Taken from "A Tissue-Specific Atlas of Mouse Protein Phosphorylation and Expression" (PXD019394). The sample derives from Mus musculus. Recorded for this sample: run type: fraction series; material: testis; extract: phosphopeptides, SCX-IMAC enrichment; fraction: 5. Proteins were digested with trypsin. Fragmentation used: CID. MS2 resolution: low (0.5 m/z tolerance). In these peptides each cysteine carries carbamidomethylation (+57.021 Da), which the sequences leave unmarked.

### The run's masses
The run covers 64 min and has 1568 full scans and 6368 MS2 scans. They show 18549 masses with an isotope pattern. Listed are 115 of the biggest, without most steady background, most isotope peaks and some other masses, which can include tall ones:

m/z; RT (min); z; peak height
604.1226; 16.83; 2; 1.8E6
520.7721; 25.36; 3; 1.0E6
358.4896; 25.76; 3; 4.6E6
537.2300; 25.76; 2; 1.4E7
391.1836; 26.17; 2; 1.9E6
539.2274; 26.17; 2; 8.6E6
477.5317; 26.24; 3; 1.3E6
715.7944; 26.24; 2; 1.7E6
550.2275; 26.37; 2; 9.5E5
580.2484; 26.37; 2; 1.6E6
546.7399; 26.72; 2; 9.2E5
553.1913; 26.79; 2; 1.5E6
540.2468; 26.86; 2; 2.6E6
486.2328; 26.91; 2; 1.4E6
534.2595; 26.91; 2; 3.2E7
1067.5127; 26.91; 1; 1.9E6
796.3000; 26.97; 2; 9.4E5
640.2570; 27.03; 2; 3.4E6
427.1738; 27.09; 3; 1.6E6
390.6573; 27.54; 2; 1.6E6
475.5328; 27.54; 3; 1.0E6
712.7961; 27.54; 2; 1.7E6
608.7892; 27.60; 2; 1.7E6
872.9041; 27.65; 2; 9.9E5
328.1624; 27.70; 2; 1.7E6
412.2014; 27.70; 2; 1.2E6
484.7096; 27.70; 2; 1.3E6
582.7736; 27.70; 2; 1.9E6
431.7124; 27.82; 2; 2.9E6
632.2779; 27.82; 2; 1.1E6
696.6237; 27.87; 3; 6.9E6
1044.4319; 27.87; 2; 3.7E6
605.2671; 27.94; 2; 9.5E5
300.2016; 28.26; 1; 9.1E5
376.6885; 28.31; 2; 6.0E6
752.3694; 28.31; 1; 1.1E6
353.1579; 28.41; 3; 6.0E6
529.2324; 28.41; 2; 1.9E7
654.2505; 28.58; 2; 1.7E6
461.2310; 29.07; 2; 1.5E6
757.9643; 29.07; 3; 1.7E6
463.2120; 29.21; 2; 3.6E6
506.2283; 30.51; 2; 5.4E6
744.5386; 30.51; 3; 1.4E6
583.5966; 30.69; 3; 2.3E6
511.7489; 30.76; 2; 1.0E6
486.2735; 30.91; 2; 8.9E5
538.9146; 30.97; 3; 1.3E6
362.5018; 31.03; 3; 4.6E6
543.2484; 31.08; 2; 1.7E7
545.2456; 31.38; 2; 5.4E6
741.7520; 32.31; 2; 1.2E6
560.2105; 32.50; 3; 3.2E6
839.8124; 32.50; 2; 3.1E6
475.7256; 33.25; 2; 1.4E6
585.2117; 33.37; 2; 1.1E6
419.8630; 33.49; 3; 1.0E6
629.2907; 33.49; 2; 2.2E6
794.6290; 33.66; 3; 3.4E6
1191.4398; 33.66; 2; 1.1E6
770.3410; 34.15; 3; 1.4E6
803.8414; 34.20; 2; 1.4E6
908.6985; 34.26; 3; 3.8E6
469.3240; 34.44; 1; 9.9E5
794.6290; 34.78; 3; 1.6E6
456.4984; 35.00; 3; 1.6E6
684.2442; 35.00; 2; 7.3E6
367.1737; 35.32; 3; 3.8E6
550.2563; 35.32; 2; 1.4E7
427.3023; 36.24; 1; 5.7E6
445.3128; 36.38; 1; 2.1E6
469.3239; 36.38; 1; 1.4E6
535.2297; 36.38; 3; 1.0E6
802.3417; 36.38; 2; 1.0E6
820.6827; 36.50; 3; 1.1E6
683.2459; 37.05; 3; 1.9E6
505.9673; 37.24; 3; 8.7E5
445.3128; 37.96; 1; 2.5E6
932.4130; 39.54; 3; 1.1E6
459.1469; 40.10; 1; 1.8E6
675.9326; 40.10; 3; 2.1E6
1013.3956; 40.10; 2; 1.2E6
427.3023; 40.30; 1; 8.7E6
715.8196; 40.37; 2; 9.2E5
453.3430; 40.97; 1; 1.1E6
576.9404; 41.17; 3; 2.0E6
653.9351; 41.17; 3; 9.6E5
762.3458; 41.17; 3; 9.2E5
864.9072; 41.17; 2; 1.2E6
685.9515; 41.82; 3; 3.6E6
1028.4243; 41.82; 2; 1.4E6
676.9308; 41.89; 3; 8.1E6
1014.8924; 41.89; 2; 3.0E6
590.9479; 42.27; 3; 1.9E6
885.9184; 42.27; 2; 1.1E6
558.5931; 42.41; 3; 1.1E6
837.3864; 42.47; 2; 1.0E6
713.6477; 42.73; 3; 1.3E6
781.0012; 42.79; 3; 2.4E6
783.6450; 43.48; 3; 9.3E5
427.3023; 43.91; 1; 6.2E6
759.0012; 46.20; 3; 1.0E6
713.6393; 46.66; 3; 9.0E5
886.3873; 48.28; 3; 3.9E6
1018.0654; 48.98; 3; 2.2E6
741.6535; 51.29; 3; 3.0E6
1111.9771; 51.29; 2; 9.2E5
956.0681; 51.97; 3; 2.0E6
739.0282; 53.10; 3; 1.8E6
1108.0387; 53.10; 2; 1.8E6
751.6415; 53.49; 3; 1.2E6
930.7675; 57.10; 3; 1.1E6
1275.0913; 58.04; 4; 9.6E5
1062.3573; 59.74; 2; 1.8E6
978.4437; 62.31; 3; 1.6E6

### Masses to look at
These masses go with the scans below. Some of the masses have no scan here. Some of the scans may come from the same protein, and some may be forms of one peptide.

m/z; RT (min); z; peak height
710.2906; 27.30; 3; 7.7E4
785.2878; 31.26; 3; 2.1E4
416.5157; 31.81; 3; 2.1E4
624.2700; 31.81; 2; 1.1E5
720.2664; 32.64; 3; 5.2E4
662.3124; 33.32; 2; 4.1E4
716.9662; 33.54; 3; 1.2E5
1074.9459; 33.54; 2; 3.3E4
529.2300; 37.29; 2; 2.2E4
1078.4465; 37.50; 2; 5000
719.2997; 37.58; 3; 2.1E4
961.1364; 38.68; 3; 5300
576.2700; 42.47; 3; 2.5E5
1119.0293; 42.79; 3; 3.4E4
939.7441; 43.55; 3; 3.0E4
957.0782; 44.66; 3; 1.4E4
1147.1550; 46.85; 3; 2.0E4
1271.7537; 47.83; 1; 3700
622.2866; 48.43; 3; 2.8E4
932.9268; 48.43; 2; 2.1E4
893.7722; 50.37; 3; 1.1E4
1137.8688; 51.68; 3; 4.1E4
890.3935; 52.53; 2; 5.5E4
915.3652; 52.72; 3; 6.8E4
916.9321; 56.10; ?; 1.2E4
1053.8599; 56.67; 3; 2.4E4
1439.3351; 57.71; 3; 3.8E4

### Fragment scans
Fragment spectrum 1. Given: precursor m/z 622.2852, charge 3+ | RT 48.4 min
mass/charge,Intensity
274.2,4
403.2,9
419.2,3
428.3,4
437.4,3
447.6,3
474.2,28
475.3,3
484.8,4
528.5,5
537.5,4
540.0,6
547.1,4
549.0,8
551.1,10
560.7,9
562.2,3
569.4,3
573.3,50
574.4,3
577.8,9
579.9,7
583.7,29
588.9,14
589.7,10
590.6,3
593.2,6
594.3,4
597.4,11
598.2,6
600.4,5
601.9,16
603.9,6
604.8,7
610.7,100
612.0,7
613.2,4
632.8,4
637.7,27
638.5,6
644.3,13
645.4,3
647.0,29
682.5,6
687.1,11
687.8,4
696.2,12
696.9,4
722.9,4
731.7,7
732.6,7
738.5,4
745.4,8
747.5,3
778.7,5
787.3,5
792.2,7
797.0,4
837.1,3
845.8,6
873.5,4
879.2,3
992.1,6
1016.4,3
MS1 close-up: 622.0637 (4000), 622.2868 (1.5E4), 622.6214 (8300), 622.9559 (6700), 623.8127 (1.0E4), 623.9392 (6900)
Top candidate: KS(ph)S(ph)SLESLQTAVAEVR
Chance of being right: 35%
Also possible: KS(ph)SS(ph)LESLQTAVAEVR, 25%; KSS(ph)S(ph)LESLQTAVAEVR, 20%; KSSS(ph)LES(ph)LQTAVAEVR, 5%
Localization is not certain.
Protein: Partitioning defective 3 homolog B (Pard3b, Q9CSB4)
Peak annotations for the leading candidate:
mz,ion
274.2,y2
403.2,y3
474.2,y4
573.3,y5
644.3,y6
745.4,y7
873.5,y8
437.4,y8^2
601.9,y11^2
792.2,b6
879.2,b7
560.7,b9^2
610.7,b10^2
647.0,b11^2
696.2,b12^2
845.8,b15^2
447.6,b8-98^2
562.2,b10-98^2
637.7,b11-18^2
747.5,b14-98^2
797.0,b15-98^2
475.3,y4 M+1
574.4,y5 M+1
645.4,y6 M+1

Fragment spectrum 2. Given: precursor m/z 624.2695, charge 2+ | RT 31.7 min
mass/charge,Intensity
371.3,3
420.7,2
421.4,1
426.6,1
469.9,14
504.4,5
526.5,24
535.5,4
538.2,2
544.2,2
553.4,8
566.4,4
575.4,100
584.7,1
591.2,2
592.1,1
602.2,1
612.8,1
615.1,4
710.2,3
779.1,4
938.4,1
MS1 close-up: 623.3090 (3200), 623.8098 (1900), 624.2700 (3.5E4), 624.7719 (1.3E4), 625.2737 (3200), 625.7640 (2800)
Top candidate: AAS(ph)PFRS(ph)PVR
Chance of being right: 99%
Also possible: none found
Protein: BAG family molecular chaperone regulator 3 (Bag3, Q9JLV1)
Peak annotations:
mz,ion
371.3,y3
538.2,y4
469.9,y7^2
553.4,y8^2
710.2,b6
504.4,y8-98^2
779.1,b7-98
575.4,prec-98^2

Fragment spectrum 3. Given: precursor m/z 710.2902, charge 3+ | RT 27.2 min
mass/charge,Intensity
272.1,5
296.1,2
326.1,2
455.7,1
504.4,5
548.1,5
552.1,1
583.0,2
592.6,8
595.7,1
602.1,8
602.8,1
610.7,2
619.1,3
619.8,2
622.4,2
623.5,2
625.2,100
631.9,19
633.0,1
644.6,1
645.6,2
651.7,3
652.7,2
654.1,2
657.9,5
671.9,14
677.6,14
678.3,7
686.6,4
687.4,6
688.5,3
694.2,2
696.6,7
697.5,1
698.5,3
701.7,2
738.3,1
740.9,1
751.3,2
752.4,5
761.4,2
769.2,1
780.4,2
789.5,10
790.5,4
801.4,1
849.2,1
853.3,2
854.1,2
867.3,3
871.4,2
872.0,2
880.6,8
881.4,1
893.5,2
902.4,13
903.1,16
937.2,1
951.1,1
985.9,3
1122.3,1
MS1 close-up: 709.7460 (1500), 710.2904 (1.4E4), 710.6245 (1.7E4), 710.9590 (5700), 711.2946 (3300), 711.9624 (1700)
Top candidate: ASS(ph)PEGEEPASPQQSKS(ph)PR
Chance of being right: 75%
Also possible: ASS(ph)PEGEEPASPQQS(ph)KSPR, 15%; AS(ph)SPEGEEPASPQQSKS(ph)PR, 5%
Localization is not certain.
Protein: Partitioning defective 3 homolog B (Pard3b, Q9CSB4)
Peak annotations for the leading candidate:
mz,ion
272.1,y2
504.4,y8^2
548.1,y9^2
631.9,y11^2
696.6,y12^2
789.5,y14^2
902.4,y16^2
985.9,y17^2
326.1,b3
867.3,b8
880.6,b17-98^2
625.2,b13-98^2 or y17-98^3
677.6,prec-98^3

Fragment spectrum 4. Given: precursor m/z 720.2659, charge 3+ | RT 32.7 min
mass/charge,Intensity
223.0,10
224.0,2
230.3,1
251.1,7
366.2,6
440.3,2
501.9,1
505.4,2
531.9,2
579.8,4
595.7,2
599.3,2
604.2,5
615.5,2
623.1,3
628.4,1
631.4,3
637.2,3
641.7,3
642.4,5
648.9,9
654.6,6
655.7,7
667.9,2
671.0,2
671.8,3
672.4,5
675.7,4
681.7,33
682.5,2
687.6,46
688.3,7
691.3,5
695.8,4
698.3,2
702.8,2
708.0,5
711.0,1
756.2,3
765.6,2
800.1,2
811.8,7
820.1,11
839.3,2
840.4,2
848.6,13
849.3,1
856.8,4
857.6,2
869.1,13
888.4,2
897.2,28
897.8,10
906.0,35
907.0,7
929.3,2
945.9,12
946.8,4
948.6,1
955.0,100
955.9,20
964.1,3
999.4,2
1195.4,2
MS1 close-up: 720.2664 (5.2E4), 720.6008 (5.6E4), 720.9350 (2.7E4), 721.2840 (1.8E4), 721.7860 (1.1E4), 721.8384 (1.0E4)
Top candidate: SYDGPEEADADGLSDKS(ph)S(ph)R
Chance of being right: 50%
Also possible: SYDGPEEADADGLS(ph)DKSS(ph)R, 25%; SYDGPEEADADGLS(ph)DKS(ph)SR, 20%
Localization is not certain.
Protein: Partitioning defective 3 homolog B (Pard3b, Q9CSB4)
Peak annotations for the leading candidate:
mz,ion
637.2,y4
839.3,y6
505.4,y8^2
1195.4,y10
655.7,y11^2
869.1,y15^2
897.2,y16^2
955.0,y17^2
251.1,b2
366.2,b3
642.4,y12-98^2
848.6,y16-98^2
906.0,y17-98^2
945.9,y17-18^2
223.0,a2
820.1,y15-98^2 or y14^2
687.6,prec-98^3

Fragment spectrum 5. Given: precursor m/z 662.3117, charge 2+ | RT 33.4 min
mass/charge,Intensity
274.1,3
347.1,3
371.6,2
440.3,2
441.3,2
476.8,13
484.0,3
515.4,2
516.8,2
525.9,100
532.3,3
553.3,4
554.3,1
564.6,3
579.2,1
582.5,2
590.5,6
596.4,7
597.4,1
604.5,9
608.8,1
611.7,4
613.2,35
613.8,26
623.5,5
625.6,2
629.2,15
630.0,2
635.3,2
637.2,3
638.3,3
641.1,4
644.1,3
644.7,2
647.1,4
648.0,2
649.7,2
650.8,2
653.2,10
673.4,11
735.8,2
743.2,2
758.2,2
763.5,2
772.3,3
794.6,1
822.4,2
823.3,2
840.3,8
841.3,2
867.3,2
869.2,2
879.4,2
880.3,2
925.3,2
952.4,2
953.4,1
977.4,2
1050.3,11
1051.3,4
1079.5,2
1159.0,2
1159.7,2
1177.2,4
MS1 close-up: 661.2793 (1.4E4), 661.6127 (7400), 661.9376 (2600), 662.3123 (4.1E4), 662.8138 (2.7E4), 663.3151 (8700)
Top candidate: SGEPLS(ph)PTQTVK
Chance of being right: 98%
Also possible: none found
Protein: Acrosomal protein KIAA1210 (Kiaa1210, E9Q0C6)
Peak annotations:
mz,ion
347.1,y3
673.4,y6
840.3,y7
1050.3,y9
525.9,y9^2
274.1,b3
484.0,b5
1177.2,b11
371.6,y7-98^2
952.4,y9-98
476.8,y9-98^2
553.3,b6-98
879.4,b9-98
1079.5,b11-98
613.2,prec-98^2
653.2,prec-18^2
554.3,b6-98 M+1
841.3,y7 M+1
1051.3,y9 M+1

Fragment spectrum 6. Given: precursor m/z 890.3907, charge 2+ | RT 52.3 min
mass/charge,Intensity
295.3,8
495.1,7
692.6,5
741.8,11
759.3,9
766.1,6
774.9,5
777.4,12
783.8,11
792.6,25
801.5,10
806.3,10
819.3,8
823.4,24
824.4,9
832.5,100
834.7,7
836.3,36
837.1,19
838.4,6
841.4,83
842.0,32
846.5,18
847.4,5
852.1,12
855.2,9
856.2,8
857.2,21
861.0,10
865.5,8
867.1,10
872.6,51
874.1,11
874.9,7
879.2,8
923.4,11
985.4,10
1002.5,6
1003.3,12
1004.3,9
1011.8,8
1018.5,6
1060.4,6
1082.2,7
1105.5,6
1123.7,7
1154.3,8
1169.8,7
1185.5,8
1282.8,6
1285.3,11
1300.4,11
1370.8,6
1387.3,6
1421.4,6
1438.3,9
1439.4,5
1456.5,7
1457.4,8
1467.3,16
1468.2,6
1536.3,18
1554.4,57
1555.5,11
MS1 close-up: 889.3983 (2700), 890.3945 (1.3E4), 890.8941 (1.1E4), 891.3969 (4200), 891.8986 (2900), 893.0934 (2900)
Top candidate: KPSS(ph)PSLS(ph)PLMGFGSK
Chance of being right: 55%
Also possible: KPS(ph)SPSLS(ph)PLMGFGSK, 35%
Localization is not certain.
Protein: Partitioning defective 3 homolog B (Pard3b, Q9CSB4)
Peak annotations for the leading candidate:
mz,ion
495.1,y5
836.3,y8
1003.3,y9
1300.4,y12
1467.3,y13
1554.4,y14
1154.3,b10
1285.3,b11
819.3,y8-17
1018.5,y10-98
1105.5,y11-98
1185.5,y11-18
1456.5,y14-98
759.3,b7-18
777.4,b7 or y15-98^2
841.4,prec-98^2
837.1,y8 M+1
1004.3,y9 M+1
1457.4,y14-98 M+1
1468.2,y13 M+1
1555.5,y14 M+1

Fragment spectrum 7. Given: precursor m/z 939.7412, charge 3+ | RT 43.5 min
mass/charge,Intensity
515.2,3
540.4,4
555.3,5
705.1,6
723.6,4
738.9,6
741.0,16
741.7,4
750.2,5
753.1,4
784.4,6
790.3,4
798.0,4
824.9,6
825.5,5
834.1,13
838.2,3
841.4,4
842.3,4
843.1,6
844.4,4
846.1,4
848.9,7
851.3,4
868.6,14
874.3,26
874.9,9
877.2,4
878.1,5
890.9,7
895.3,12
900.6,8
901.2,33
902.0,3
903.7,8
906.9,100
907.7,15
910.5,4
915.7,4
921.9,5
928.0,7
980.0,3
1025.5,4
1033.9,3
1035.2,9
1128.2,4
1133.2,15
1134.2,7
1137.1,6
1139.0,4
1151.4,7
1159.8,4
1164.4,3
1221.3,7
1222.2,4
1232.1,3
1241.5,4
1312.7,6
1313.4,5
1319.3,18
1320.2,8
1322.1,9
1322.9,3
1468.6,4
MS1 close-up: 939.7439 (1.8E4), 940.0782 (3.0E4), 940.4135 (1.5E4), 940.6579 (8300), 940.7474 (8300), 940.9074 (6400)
Top candidate: LAVKQPTCTELASVSVS(ph)QSS(ph)S(ph)LER
Chance of being right: 35%
Also possible: LAVKQPTCTELASVSVS(ph)QS(ph)SS(ph)LER, 15%; LAVKQPTCTELASVSVS(ph)QS(ph)S(ph)SLER, 15%; LAVKQPTCTELASVSVSQS(ph)S(ph)S(ph)LER, 10%
Localization is not certain.
Protein: Acrosomal protein KIAA1210 (Kiaa1210, E9Q0C6), if the peptide is right
Peak annotations for the leading candidate:
mz,ion
838.2,y6
1133.2,y8
1319.3,y10
540.4,b5
1241.5,b11
1312.7,b12
1033.9,b19^2
1322.1,b23^2
1035.2,y8-98
1221.3,y10-98
741.0,b14-18^2
834.1,b16-18^2
901.2,y15-18^2 or y15-17^2
906.9,prec-98^3
1222.2,y10-98 M+1
1320.2,y10 M+1

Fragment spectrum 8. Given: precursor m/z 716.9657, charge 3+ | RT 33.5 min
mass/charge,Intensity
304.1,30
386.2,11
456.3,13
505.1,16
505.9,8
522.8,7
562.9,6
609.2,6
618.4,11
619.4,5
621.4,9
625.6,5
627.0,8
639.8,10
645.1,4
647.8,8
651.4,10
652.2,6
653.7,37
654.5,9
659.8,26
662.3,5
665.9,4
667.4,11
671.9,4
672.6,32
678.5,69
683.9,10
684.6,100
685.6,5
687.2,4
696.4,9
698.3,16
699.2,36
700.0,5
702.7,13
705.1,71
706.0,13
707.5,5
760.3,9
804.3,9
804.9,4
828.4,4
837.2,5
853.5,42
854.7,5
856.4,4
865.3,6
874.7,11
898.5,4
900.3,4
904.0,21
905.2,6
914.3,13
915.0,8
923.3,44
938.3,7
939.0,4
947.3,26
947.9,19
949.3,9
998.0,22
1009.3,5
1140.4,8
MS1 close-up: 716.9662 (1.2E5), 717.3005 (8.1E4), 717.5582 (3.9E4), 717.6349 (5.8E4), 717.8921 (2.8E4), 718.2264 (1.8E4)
Top candidate: GPTSTSVDS(ph)IDGT(ph)PVRDER
Chance of being right: 98%
Also possible: none found
Protein: Regulation of nuclear pre-mRNA domain-containing protein 2 (Rprd2, Q6NXI6)
Peak annotations:
mz,ion
304.1,y2
386.2,y6^2
1009.3,y8
562.9,y9^2
702.7,y11^2
760.3,y12^2
853.5,y14^2
904.0,y15^2
947.3,y16^2
998.0,y17^2
698.3,y18^3
1140.4,b11
923.3,b17^2
653.7,y11-98^2
804.3,y14-98^2
898.5,y16-98^2
874.7,b17-98^2
914.3,b17-18^2
684.6,prec-98^3

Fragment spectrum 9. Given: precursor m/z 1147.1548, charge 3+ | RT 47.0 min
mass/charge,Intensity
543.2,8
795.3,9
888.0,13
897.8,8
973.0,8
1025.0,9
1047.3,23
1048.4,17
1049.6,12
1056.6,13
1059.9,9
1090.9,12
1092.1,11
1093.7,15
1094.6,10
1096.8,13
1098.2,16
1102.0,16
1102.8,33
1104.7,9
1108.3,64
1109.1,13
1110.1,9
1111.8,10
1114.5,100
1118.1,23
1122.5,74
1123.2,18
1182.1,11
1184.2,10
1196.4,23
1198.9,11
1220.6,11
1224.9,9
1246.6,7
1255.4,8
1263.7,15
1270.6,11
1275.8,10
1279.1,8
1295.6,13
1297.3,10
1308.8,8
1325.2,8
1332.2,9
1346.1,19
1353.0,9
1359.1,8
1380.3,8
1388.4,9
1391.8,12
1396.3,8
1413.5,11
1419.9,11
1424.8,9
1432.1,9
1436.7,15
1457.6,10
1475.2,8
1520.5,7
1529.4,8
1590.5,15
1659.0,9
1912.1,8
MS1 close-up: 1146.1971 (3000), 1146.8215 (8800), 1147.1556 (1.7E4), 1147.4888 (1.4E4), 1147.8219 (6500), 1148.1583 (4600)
Top candidate: S(ph)AGS(ph)PSSDQDEKQLGQDESTAITSEQNDILK picked at isotope +1
Chance of being right: 30%
Also possible: SAGS(ph)PSS(ph)DQDEKQLGQDESTAITSEQNDILK picked at isotope +1, 25%; SAGS(ph)PS(ph)SDQDEKQLGQDESTAITSEQNDILK picked at isotope +1, 20%; S(ph)AGSPSS(ph)DQDEKQLGQDESTAITSEQNDILK picked at isotope +1, 5%
Localization is not certain.
Protein: Protein PRRC2C (Prrc2c, Q3TLH4), if the peptide is right
Peak annotations for the leading candidate:
mz,ion
1047.3,y9
1419.9,y13
1295.6,y23^2
1353.0,y24^2
1104.7,b20^2
1196.4,b22^2
1090.9,b21-98^2
1346.1,b25-18^2
1590.5,b14 or b29^2
1114.5,prec-98^3
1048.4,y9 M+1

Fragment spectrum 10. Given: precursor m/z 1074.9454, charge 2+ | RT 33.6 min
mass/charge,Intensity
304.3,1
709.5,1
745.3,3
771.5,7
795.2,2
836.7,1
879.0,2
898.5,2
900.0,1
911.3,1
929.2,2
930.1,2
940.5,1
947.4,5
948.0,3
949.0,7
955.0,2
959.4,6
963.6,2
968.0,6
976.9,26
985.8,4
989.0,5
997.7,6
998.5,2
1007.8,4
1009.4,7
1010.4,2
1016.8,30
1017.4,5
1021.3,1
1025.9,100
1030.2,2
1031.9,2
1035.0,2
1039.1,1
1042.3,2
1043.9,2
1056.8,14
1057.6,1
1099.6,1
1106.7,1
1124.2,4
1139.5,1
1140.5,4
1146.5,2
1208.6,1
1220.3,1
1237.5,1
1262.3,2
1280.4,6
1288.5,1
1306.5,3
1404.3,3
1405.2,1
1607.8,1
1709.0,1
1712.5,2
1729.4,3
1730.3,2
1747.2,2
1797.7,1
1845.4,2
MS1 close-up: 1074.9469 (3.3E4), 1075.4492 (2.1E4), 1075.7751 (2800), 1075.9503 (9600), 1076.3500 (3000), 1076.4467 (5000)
The same neutral mass as scan 8, at another charge and at about the same time. Shared peaks include that scan's b11, y8 and y16^2.
Top candidate: GPTSTSVDS(ph)IDGT(ph)PVRDER
Chance of being right: 65%
Also possible: GPTSTS(ph)VDSIDGT(ph)PVRDER, 15%; GPTS(ph)TSVDSIDGT(ph)PVRDER, 10%; GPTST(ph)SVDSIDGT(ph)PVRDER, 5%
Localization is not certain.
Protein: Regulation of nuclear pre-mRNA domain-containing protein 2 (Rprd2, Q6NXI6)
Peak annotations for the leading candidate:
mz,ion
771.5,y6
1009.4,y8
947.4,y16^2
745.3,b8
1140.5,b11
1139.5,y10-98
1306.5,y11-98
1607.8,y14-98
949.0,y17-98^2
989.0,y17-18^2
1042.3,b11-98
1280.4,b13-98
1025.9,prec-98^2
1010.4,y8 M+1

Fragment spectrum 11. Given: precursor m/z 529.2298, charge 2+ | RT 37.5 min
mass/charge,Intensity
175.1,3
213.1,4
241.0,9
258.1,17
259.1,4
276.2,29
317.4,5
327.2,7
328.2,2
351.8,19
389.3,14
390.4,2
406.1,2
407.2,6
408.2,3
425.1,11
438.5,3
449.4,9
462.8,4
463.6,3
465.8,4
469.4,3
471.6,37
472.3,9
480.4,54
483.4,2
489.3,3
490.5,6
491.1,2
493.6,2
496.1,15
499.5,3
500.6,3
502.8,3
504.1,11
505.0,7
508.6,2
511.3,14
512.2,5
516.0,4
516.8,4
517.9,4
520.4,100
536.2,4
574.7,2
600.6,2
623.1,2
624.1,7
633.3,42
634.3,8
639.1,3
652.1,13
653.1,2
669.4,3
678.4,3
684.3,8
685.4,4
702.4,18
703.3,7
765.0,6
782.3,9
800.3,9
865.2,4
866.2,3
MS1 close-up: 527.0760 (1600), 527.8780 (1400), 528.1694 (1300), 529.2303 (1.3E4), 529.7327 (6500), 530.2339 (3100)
Top candidate: CPS(ph)PFLTR
Chance of being right: 99%
Also possible: none found
Protein: Acrosomal protein KIAA1210 (Kiaa1210, E9Q0C6)
Peak annotations:
mz,ion
175.1,y1
276.2,y2
389.3,y3
633.3,y5
800.3,y6
449.4,y7^2
258.1,b2
425.1,b3
782.3,b6
702.4,y6-98
351.8,y6-98^2
241.0,b2-17
327.2,b3-98
407.2,b3-18
504.1,b4-18
684.3,b6-98
480.4,prec-98^2
520.4,prec-18^2
390.4,y3 M+1
634.3,y5 M+1
685.4,b6-98 M+1
703.3,y6-98 M+1

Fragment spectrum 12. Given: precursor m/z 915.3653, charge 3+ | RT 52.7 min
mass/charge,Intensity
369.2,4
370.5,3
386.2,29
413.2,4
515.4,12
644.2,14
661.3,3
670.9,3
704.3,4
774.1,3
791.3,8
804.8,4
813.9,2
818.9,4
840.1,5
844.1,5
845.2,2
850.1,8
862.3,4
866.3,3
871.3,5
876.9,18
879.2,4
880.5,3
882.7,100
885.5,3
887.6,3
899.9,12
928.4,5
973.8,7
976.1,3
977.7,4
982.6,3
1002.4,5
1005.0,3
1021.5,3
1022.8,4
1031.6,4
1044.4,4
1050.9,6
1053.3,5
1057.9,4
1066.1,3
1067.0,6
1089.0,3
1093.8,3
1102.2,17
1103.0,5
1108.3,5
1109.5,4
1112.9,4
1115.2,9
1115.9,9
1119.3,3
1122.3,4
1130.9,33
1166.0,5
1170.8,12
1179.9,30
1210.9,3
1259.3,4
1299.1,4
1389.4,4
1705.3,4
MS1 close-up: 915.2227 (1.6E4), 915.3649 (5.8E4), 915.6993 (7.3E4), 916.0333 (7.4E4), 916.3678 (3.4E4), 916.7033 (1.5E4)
Top candidate: LLWKPSGDFT(ph)DS(ph)ESDDFEEPGGR
Chance of being right: 65%
Also possible: LLWKPS(ph)GDFTDS(ph)ESDDFEEPGGR, 15%; LLWKPSGDFT(ph)DSES(ph)DDFEEPGGR, 5%; LLWKPSGDFTDS(ph)ES(ph)DDFEEPGGR, 5%
Localization is not certain.
Protein: Glycerol-3-phosphate acyltransferase 2, mitochondrial (Gpat2, Q14DK4)
Peak annotations for the leading candidate:
mz,ion
386.2,y4
515.4,y5
644.2,y6
791.3,y7
1021.5,y9
1108.3,y10
1102.2,y19^2
413.2,b3
1044.4,b9
670.9,b11^2
818.9,b13^2
862.3,b14^2
1050.9,b17^2
1115.2,b18^2
369.2,y4-17
1005.0,y18-98^2
1053.3,y19-98^2
928.4,b16-98^2
1130.9,b19-98^2
1170.8,b19-18^2
1179.9,b19^2 or b20-98^2
882.7,prec-98^3

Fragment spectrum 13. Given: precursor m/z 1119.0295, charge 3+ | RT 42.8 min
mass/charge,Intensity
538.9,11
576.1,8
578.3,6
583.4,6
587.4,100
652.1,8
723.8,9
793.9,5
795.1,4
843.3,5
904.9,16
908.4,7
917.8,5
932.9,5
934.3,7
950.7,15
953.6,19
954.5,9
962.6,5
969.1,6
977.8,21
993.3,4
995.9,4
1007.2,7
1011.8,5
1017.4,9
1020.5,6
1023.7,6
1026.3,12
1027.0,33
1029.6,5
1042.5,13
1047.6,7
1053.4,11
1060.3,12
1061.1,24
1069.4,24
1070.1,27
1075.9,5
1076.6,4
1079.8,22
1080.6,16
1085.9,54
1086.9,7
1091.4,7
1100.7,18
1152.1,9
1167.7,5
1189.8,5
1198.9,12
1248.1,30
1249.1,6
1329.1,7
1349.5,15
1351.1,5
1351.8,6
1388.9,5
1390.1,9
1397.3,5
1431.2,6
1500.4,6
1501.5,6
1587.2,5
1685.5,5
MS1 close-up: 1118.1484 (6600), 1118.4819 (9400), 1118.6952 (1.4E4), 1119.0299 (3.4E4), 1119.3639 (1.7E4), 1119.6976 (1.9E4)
Top candidate: no reliable match

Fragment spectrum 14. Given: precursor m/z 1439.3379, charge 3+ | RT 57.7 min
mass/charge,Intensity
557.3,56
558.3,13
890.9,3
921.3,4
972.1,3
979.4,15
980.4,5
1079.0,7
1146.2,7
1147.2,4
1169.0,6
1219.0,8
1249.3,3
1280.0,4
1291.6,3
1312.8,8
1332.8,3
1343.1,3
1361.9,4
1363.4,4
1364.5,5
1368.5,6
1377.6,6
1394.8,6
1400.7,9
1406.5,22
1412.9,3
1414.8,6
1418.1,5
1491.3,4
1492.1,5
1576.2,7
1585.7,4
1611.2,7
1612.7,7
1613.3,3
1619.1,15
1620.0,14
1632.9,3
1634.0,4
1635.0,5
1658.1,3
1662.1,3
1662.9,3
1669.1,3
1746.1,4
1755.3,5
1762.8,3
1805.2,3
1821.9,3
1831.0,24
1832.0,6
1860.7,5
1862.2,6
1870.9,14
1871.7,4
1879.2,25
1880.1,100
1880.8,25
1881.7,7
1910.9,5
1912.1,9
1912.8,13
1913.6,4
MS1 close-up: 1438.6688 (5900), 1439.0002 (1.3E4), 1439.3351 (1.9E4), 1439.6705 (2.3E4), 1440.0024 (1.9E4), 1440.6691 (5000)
Top candidate: YSLQPWQSTPFEQVSVTPDHDPAAAAASWS(ph)PPIDPPTSR picked at isotope +2
Chance of being right: 35%
Also possible: YSLQPWQSTPFEQ(deam)VSVTPDHDPAAAAASWS(ph)PPIDPPTSR picked at isotope +1, 30%; YSLQ(deam)PWQSTPFEQVSVTPDHDPAAAAASWS(ph)PPIDPPTSR picked at isotope +1, 10%; YSLQPWQ(deam)STPFEQVSVTPDHDPAAAAASWS(ph)PPIDPPTSR picked at isotope +1, 10%
The extra dalton could be deamidation or an isotope peak.
Protein: Acrosomal protein KIAA1210 (Kiaa1210, E9Q0C6)
Peak annotations for the leading candidate:
mz,ion
557.3,y5
979.4,y9
1219.0,y23^2
1912.1,y35^2
1821.9,b33^2
1312.8,y26-98^2
1860.7,b16-17
1619.1,b30-98^2
1879.2,b34^2 or b35-98^2
558.3,y5 M+1
980.4,y9 M+1

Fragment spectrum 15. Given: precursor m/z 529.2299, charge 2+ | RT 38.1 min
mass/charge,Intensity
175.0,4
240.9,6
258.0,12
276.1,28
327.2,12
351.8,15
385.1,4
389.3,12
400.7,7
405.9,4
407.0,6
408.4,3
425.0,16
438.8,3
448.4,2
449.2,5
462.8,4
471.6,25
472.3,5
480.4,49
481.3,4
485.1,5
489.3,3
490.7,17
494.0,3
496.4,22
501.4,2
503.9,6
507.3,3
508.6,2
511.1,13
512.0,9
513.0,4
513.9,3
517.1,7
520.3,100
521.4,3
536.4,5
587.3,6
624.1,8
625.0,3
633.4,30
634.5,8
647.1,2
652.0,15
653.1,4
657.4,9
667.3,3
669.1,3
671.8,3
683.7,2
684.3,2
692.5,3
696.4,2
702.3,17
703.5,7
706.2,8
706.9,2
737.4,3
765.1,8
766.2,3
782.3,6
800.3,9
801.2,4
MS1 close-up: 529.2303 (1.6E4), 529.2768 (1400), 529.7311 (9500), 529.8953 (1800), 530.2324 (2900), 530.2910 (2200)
The same precursor as scan 11. Shared peaks include that scan's b2, b3, y1, y2, y3, y5 and y6.
Top candidate: CPS(ph)PFLTR
Chance of being right: 99%
Also possible: none found
Protein: Acrosomal protein KIAA1210 (Kiaa1210, E9Q0C6)
Peak annotations:
mz,ion
175.0,y1
276.1,y2
389.3,y3
633.4,y5
800.3,y6
258.0,b2
425.0,b3
669.1,b5
702.3,y6-98
351.8,y6-98^2
407.0,b3-18
684.3,b6-98
480.4,prec-98^2
520.3,prec-18^2
634.5,y5 M+1
703.5,y6-98 M+1
801.2,y6 M+1

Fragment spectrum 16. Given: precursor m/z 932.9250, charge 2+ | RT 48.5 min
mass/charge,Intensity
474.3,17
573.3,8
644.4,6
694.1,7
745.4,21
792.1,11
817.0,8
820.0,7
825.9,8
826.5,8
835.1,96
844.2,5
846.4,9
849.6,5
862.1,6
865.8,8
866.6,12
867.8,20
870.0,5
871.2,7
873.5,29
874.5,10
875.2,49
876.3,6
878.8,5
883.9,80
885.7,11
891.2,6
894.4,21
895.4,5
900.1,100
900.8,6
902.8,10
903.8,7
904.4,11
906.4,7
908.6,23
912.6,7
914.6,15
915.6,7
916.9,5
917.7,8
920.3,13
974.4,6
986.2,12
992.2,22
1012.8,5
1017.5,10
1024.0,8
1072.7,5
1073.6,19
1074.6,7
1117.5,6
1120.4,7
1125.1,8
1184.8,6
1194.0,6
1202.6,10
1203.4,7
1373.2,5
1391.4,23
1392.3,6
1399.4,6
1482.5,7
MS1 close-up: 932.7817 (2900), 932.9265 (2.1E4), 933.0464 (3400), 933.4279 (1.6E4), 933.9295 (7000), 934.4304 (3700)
Top candidate: KSS(ph)S(ph)LESLQTAVAEVR
Chance of being right: 35%
Also possible: KS(ph)S(ph)SLESLQTAVAEVR, 30%; KS(ph)SS(ph)LESLQTAVAEVR, 30%
Localization is not certain.
Protein: Partitioning defective 3 homolog B (Pard3b, Q9CSB4)
Peak annotations for the leading candidate:
mz,ion
474.3,y4
573.3,y5
644.4,y6
745.4,y7
873.5,y8
1073.6,y10
1202.6,y11
1482.5,y13
792.1,b6
992.2,b8
1120.4,b9
1391.4,b12
820.0,y15-98^2
694.1,b6-98
862.1,b7-17
894.4,b8-98
974.4,b8-18
883.9,prec-98^2
874.5,y8 M+1
895.4,b8-98 M+1
1074.6,y10 M+1
1392.3,b12 M+1

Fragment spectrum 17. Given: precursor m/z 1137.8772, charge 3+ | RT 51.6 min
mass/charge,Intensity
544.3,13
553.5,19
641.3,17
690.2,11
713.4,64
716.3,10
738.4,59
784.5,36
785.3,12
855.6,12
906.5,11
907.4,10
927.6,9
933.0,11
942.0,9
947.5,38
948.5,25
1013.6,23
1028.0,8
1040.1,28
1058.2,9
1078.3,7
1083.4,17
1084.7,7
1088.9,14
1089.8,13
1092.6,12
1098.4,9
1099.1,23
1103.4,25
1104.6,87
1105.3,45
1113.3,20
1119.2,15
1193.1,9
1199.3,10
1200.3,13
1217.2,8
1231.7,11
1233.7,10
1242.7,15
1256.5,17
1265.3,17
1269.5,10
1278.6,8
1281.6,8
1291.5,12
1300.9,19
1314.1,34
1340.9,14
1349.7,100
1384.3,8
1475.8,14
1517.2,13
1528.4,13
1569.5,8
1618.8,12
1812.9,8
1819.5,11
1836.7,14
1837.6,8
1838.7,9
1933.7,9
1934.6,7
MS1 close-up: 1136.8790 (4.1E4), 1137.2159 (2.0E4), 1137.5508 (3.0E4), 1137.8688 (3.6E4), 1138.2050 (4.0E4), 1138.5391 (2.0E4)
Top candidate: DGPGLGRS(ph)PGEPSAAVAPAAAGCEAASAAAPAALWR picked at isotope +1
Chance of being right: 85%
Also possible: none found
Protein: NAD-dependent protein deacetylase sirtuin-1 (Sirt1, Q923E4)
Peak annotations:
mz,ion
713.4,y6
784.5,y7
855.6,y8
1013.6,y10
942.0,y20^2
1103.4,b11
1199.3,b26^2
1278.6,b28^2
1314.1,b29^2
1349.7,b30^2
1618.8,b35^2
1265.3,b29-98^2
1300.9,b30-98^2
1569.5,b35-98^2
906.5,y19^2 or b21-98^2
1269.5,b13-18 or b28-18^2
1104.6,prec-98^3

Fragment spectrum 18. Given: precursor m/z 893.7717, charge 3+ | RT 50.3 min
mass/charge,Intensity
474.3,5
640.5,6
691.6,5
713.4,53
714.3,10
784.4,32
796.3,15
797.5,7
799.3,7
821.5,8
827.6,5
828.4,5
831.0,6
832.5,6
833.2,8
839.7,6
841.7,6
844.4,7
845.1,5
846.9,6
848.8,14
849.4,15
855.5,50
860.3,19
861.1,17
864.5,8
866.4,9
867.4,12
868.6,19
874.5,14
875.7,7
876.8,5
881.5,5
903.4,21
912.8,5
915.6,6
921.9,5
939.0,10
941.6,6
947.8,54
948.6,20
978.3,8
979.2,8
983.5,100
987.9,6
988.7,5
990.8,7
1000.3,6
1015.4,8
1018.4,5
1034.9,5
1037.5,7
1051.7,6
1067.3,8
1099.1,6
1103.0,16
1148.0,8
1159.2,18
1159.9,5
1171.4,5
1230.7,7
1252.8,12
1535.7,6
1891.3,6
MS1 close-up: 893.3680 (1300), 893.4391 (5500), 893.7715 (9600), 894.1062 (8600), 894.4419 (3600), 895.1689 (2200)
Top candidate: SPGEPSAAVAPAAAGCEAASAAAPAALWR picked at isotope +1
Chance of being right: 60%
Also possible: none found
Protein: NAD-dependent protein deacetylase sirtuin-1 (Sirt1, Q923E4), if the peptide is right
Peak annotations:
mz,ion
474.3,y3
713.4,y6
784.4,y7
855.5,y8
796.3,b9
867.4,b10
833.2,b19^2
947.8,b22^2
983.5,b23^2
1103.0,b26^2
1252.8,b28^2
903.4,b21-18^2
939.0,b22-18^2
714.3,y6 M+1

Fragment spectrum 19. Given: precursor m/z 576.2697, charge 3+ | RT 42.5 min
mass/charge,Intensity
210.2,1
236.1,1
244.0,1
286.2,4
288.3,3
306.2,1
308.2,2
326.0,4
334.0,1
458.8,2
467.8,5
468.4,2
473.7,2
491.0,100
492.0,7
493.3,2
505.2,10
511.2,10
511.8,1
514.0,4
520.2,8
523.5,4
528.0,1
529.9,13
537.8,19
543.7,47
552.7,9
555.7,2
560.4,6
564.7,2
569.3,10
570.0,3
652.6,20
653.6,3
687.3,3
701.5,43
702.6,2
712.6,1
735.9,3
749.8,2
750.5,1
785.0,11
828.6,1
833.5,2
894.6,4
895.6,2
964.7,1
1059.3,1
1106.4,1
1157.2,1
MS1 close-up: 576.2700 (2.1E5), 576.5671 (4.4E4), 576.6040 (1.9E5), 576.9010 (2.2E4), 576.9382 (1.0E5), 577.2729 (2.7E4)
Top candidate: RS(ph)GATGGLSGGESRAQR
Chance of being right: 40%
Also possible: RSGATGGLS(ph)GGESRAQR, 20%; RSGAT(ph)GGLSGGESRAQR, 15%; RSGATGGLSGGES(ph)RAQR, 10%
Localization is not certain.
Protein: Centromere protein V (Cenpv, Q9CXS4)
Peak annotations for the leading candidate:
mz,ion
491.0,b11^2
286.2,y2-17
569.3,b7-98
543.7,prec-98^3

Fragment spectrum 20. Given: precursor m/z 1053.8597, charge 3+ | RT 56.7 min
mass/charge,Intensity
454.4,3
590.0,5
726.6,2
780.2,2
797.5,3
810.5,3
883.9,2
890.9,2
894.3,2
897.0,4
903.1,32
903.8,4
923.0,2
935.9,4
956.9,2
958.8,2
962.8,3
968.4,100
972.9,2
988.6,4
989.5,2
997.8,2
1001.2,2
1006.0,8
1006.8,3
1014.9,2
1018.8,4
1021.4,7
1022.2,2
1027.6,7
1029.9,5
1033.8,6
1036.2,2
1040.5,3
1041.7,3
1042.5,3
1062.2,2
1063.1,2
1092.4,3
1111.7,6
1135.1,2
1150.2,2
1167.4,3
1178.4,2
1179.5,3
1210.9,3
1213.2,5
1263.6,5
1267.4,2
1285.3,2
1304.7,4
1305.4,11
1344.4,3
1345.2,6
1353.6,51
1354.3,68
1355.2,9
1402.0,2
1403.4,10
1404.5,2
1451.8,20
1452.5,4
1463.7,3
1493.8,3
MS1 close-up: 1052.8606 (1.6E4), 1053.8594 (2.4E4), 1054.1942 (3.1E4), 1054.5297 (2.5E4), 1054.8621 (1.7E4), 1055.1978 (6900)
Top candidate: SGLPVPSTSISSATAEDDVS(ph)PKMNLPLPLR
Chance of being right: 80%
Also possible: none found
Protein: Acrosomal protein KIAA1210 (Kiaa1210, E9Q0C6), if the peptide is right
Peak annotations:
mz,ion
988.6,y17^2
1305.4,y24^2
1353.6,y25^2
1403.4,y26^2
1451.8,y27^2
968.4,y27^3
454.4,b5
1062.2,y20-98^2
1304.7,y25-98^2

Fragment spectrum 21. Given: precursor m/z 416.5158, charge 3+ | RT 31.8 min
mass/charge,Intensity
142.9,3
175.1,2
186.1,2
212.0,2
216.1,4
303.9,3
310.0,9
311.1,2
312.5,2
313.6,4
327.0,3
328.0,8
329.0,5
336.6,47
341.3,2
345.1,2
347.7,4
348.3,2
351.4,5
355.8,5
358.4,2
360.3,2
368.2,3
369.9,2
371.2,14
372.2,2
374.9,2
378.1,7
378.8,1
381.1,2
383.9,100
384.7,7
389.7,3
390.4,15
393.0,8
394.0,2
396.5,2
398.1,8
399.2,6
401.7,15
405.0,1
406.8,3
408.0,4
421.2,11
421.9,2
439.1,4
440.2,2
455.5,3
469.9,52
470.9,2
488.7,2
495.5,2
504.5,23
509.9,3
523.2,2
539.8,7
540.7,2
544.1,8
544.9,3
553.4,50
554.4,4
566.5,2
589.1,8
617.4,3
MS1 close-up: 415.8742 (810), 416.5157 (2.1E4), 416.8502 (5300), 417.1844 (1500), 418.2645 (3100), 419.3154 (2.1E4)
Same neutral mass as scan 2, at another charge and at about the same time. Shared peaks include scan 2's y3, y7^2 and y8^2.
Top candidate: AAS(ph)PFRS(ph)PVR
Chance of being right: 99%
Also possible: none found
Protein: BAG family molecular chaperone regulator 3 (Bag3, Q9JLV1)
Peak annotations:
mz,ion
371.2,y3
421.2,y6^2
469.9,y7^2
553.4,y8^2
310.0,b3
504.5,y8-98^2
336.6,y8-98^3
212.0,b3-98
390.4,b7-98^2
383.9,prec-98^3

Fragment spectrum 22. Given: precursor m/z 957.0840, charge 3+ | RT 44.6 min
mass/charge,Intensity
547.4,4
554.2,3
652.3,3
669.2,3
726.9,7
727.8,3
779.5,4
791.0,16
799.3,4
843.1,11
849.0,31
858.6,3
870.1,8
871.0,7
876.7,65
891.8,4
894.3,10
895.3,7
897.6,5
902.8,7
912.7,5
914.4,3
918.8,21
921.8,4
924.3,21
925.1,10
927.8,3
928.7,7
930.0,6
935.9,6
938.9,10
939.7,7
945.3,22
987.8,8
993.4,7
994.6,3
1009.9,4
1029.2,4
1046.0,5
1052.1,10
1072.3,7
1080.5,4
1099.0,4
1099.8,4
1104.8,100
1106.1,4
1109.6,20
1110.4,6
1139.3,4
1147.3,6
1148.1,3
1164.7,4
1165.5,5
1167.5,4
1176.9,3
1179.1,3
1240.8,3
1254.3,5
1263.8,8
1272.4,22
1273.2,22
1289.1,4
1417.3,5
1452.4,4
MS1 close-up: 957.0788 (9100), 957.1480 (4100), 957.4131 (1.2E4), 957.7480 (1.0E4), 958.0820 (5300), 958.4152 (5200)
Top candidate: SGT(ph)PTQDEM(ox)MDKPTSSSVDTMSLLSK
Chance of being right: 50%
Also possible: S(ph)GTPTQDEM(ox)MDKPTSSSVDTMSLLSK, 35%
Localization is not certain.
Protein: Regulation of nuclear pre-mRNA domain-containing protein 2 (Rprd2, Q6NXI6)
Peak annotations for the leading candidate:
mz,ion
547.4,y5
779.5,y7
894.3,y8
993.4,y9
1080.5,y10
1167.5,y11
726.9,y14^2
791.0,y15^2
987.8,y18^2
1052.1,y19^2
1109.6,y20^2
652.3,b6
938.9,b17^2
1046.0,b19^2
876.7,y24-98^3
554.2,b6-98
945.3,b9-98
1272.4,b11-17 or y23^2
924.3,prec-98^3
994.6,y9 M+1

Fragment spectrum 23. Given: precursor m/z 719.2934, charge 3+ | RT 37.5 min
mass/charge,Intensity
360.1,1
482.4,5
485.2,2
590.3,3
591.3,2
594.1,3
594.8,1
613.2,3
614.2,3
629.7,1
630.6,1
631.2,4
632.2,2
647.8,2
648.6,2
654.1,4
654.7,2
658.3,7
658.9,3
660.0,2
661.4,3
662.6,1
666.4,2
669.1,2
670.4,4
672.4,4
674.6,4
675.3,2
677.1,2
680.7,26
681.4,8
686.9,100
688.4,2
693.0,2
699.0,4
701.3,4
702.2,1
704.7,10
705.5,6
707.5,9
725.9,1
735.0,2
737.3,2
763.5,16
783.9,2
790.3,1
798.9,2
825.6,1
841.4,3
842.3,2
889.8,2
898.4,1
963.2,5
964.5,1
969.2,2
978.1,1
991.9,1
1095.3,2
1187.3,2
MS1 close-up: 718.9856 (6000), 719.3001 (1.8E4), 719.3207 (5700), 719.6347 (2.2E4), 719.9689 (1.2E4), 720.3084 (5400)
Top candidate: HGS(ph)PTAPIGAGS(ph)PEFTEQGR
Chance of being right: 85%
Also possible: none found
Protein: Pleckstrin homology domain-containing family A member 7 (Plekha7, Q3UIL6)
Peak annotations:
mz,ion
590.3,y5
737.3,y6
482.4,y8^2
1187.3,y10
658.3,y12^2
763.5,y14^2
631.2,b6
841.4,b8
969.2,b10
783.9,b15^2
613.2,b6-18
661.4,b14-98^2
701.3,b14-18^2
686.9,prec-98^3
632.2,b6 M+1
842.3,b8 M+1

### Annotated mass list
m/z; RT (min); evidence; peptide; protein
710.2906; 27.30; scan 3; ASS(ph)PEGEEPASPQQSKS(ph)PR (site uncertain); Pard3b
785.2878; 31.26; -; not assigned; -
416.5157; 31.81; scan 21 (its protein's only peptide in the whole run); AAS(ph)PFRS(ph)PVR; Bag3 (rests on one peptide)
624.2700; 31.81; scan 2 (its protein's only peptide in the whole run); AAS(ph)PFRS(ph)PVR; Bag3 (rests on one peptide)
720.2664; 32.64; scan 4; SYDGPEEADADGLSDKS(ph)S(ph)R (site uncertain); Pard3b
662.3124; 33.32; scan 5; SGEPLS(ph)PTQTVK; Kiaa1210
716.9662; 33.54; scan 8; GPTSTSVDS(ph)IDGT(ph)PVRDER; Rprd2
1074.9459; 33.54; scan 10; GPTSTSVDS(ph)IDGT(ph)PVRDER (site uncertain); Rprd2
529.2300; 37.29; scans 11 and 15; CPS(ph)PFLTR; Kiaa1210
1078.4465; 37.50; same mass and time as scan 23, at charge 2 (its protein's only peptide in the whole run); HGS(ph)PTAPIGAGS(ph)PEFTEQGR; Plekha7 (rests on one peptide)
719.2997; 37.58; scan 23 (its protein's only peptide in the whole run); HGS(ph)PTAPIGAGS(ph)PEFTEQGR; Plekha7 (rests on one peptide)
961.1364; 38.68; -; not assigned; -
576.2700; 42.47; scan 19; RS(ph)GATGGLSGGESRAQR (site uncertain); Cenpv
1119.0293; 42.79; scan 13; not assigned; -
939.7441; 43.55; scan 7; LAVKQPTCTELASVSVS(ph)QSS(ph)S(ph)LER (only a guess); Kiaa1210, if the peptide is right
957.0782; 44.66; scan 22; SGT(ph)PTQDEM(ox)MDKPTSSSVDTMSLLSK (site uncertain); Rprd2
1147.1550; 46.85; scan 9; S(ph)AGS(ph)PSSDQDEKQLGQDESTAITSEQNDILK picked at isotope +1 (only a guess); Prrc2c, if the peptide is right
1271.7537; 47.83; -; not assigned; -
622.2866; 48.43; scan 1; KS(ph)S(ph)SLESLQTAVAEVR (site uncertain); Pard3b
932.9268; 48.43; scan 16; KSS(ph)S(ph)LESLQTAVAEVR (site uncertain); Pard3b
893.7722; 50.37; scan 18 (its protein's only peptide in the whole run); SPGEPSAAVAPAAAGCEAASAAAPAALWR picked at isotope +1 (uncertain); Sirt1, if the peptide is right (rests on one peptide)
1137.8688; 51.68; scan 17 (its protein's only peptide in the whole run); DGPGLGRS(ph)PGEPSAAVAPAAAGCEAASAAAPAALWR picked at isotope +1; Sirt1 (rests on one peptide)
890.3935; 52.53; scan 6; KPSS(ph)PSLS(ph)PLMGFGSK (site uncertain); Pard3b
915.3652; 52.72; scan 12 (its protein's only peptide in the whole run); LLWKPSGDFT(ph)DS(ph)ESDDFEEPGGR (site uncertain); Gpat2 (rests on one peptide)
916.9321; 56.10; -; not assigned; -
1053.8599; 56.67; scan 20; SGLPVPSTSISSATAEDDVS(ph)PKMNLPLPLR (uncertain); Kiaa1210, if the peptide is right
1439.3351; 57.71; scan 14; YSLQPWQSTPFEQVSVTPDHDPAAAAASWS(ph)PPIDPPTSR picked at isotope +2 (uncertain); Kiaa1210

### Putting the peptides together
- Scans 1, 3, 4, 6 and 16: 4 peptides of Partitioning defective 3 homolog B (Pard3b, Q9CSB4). These scans cover residues 336-354, 361-376, 743-758 and 788-806 of its 1203 residues.
- Scans 5, 11, 14 and 15: 3 peptides of Acrosomal protein KIAA1210 (Kiaa1210, E9Q0C6). These scans cover residues 740-751, 1015-1053 and 1199-1206 of its 1637 residues. Scans 7 and 20 may belong here too.
- Scans 8, 10 and 22: 2 peptides of Regulation of nuclear pre-mRNA domain-containing protein 2 (Rprd2, Q6NXI6). These scans cover residues 730-774 of its 1469 residues.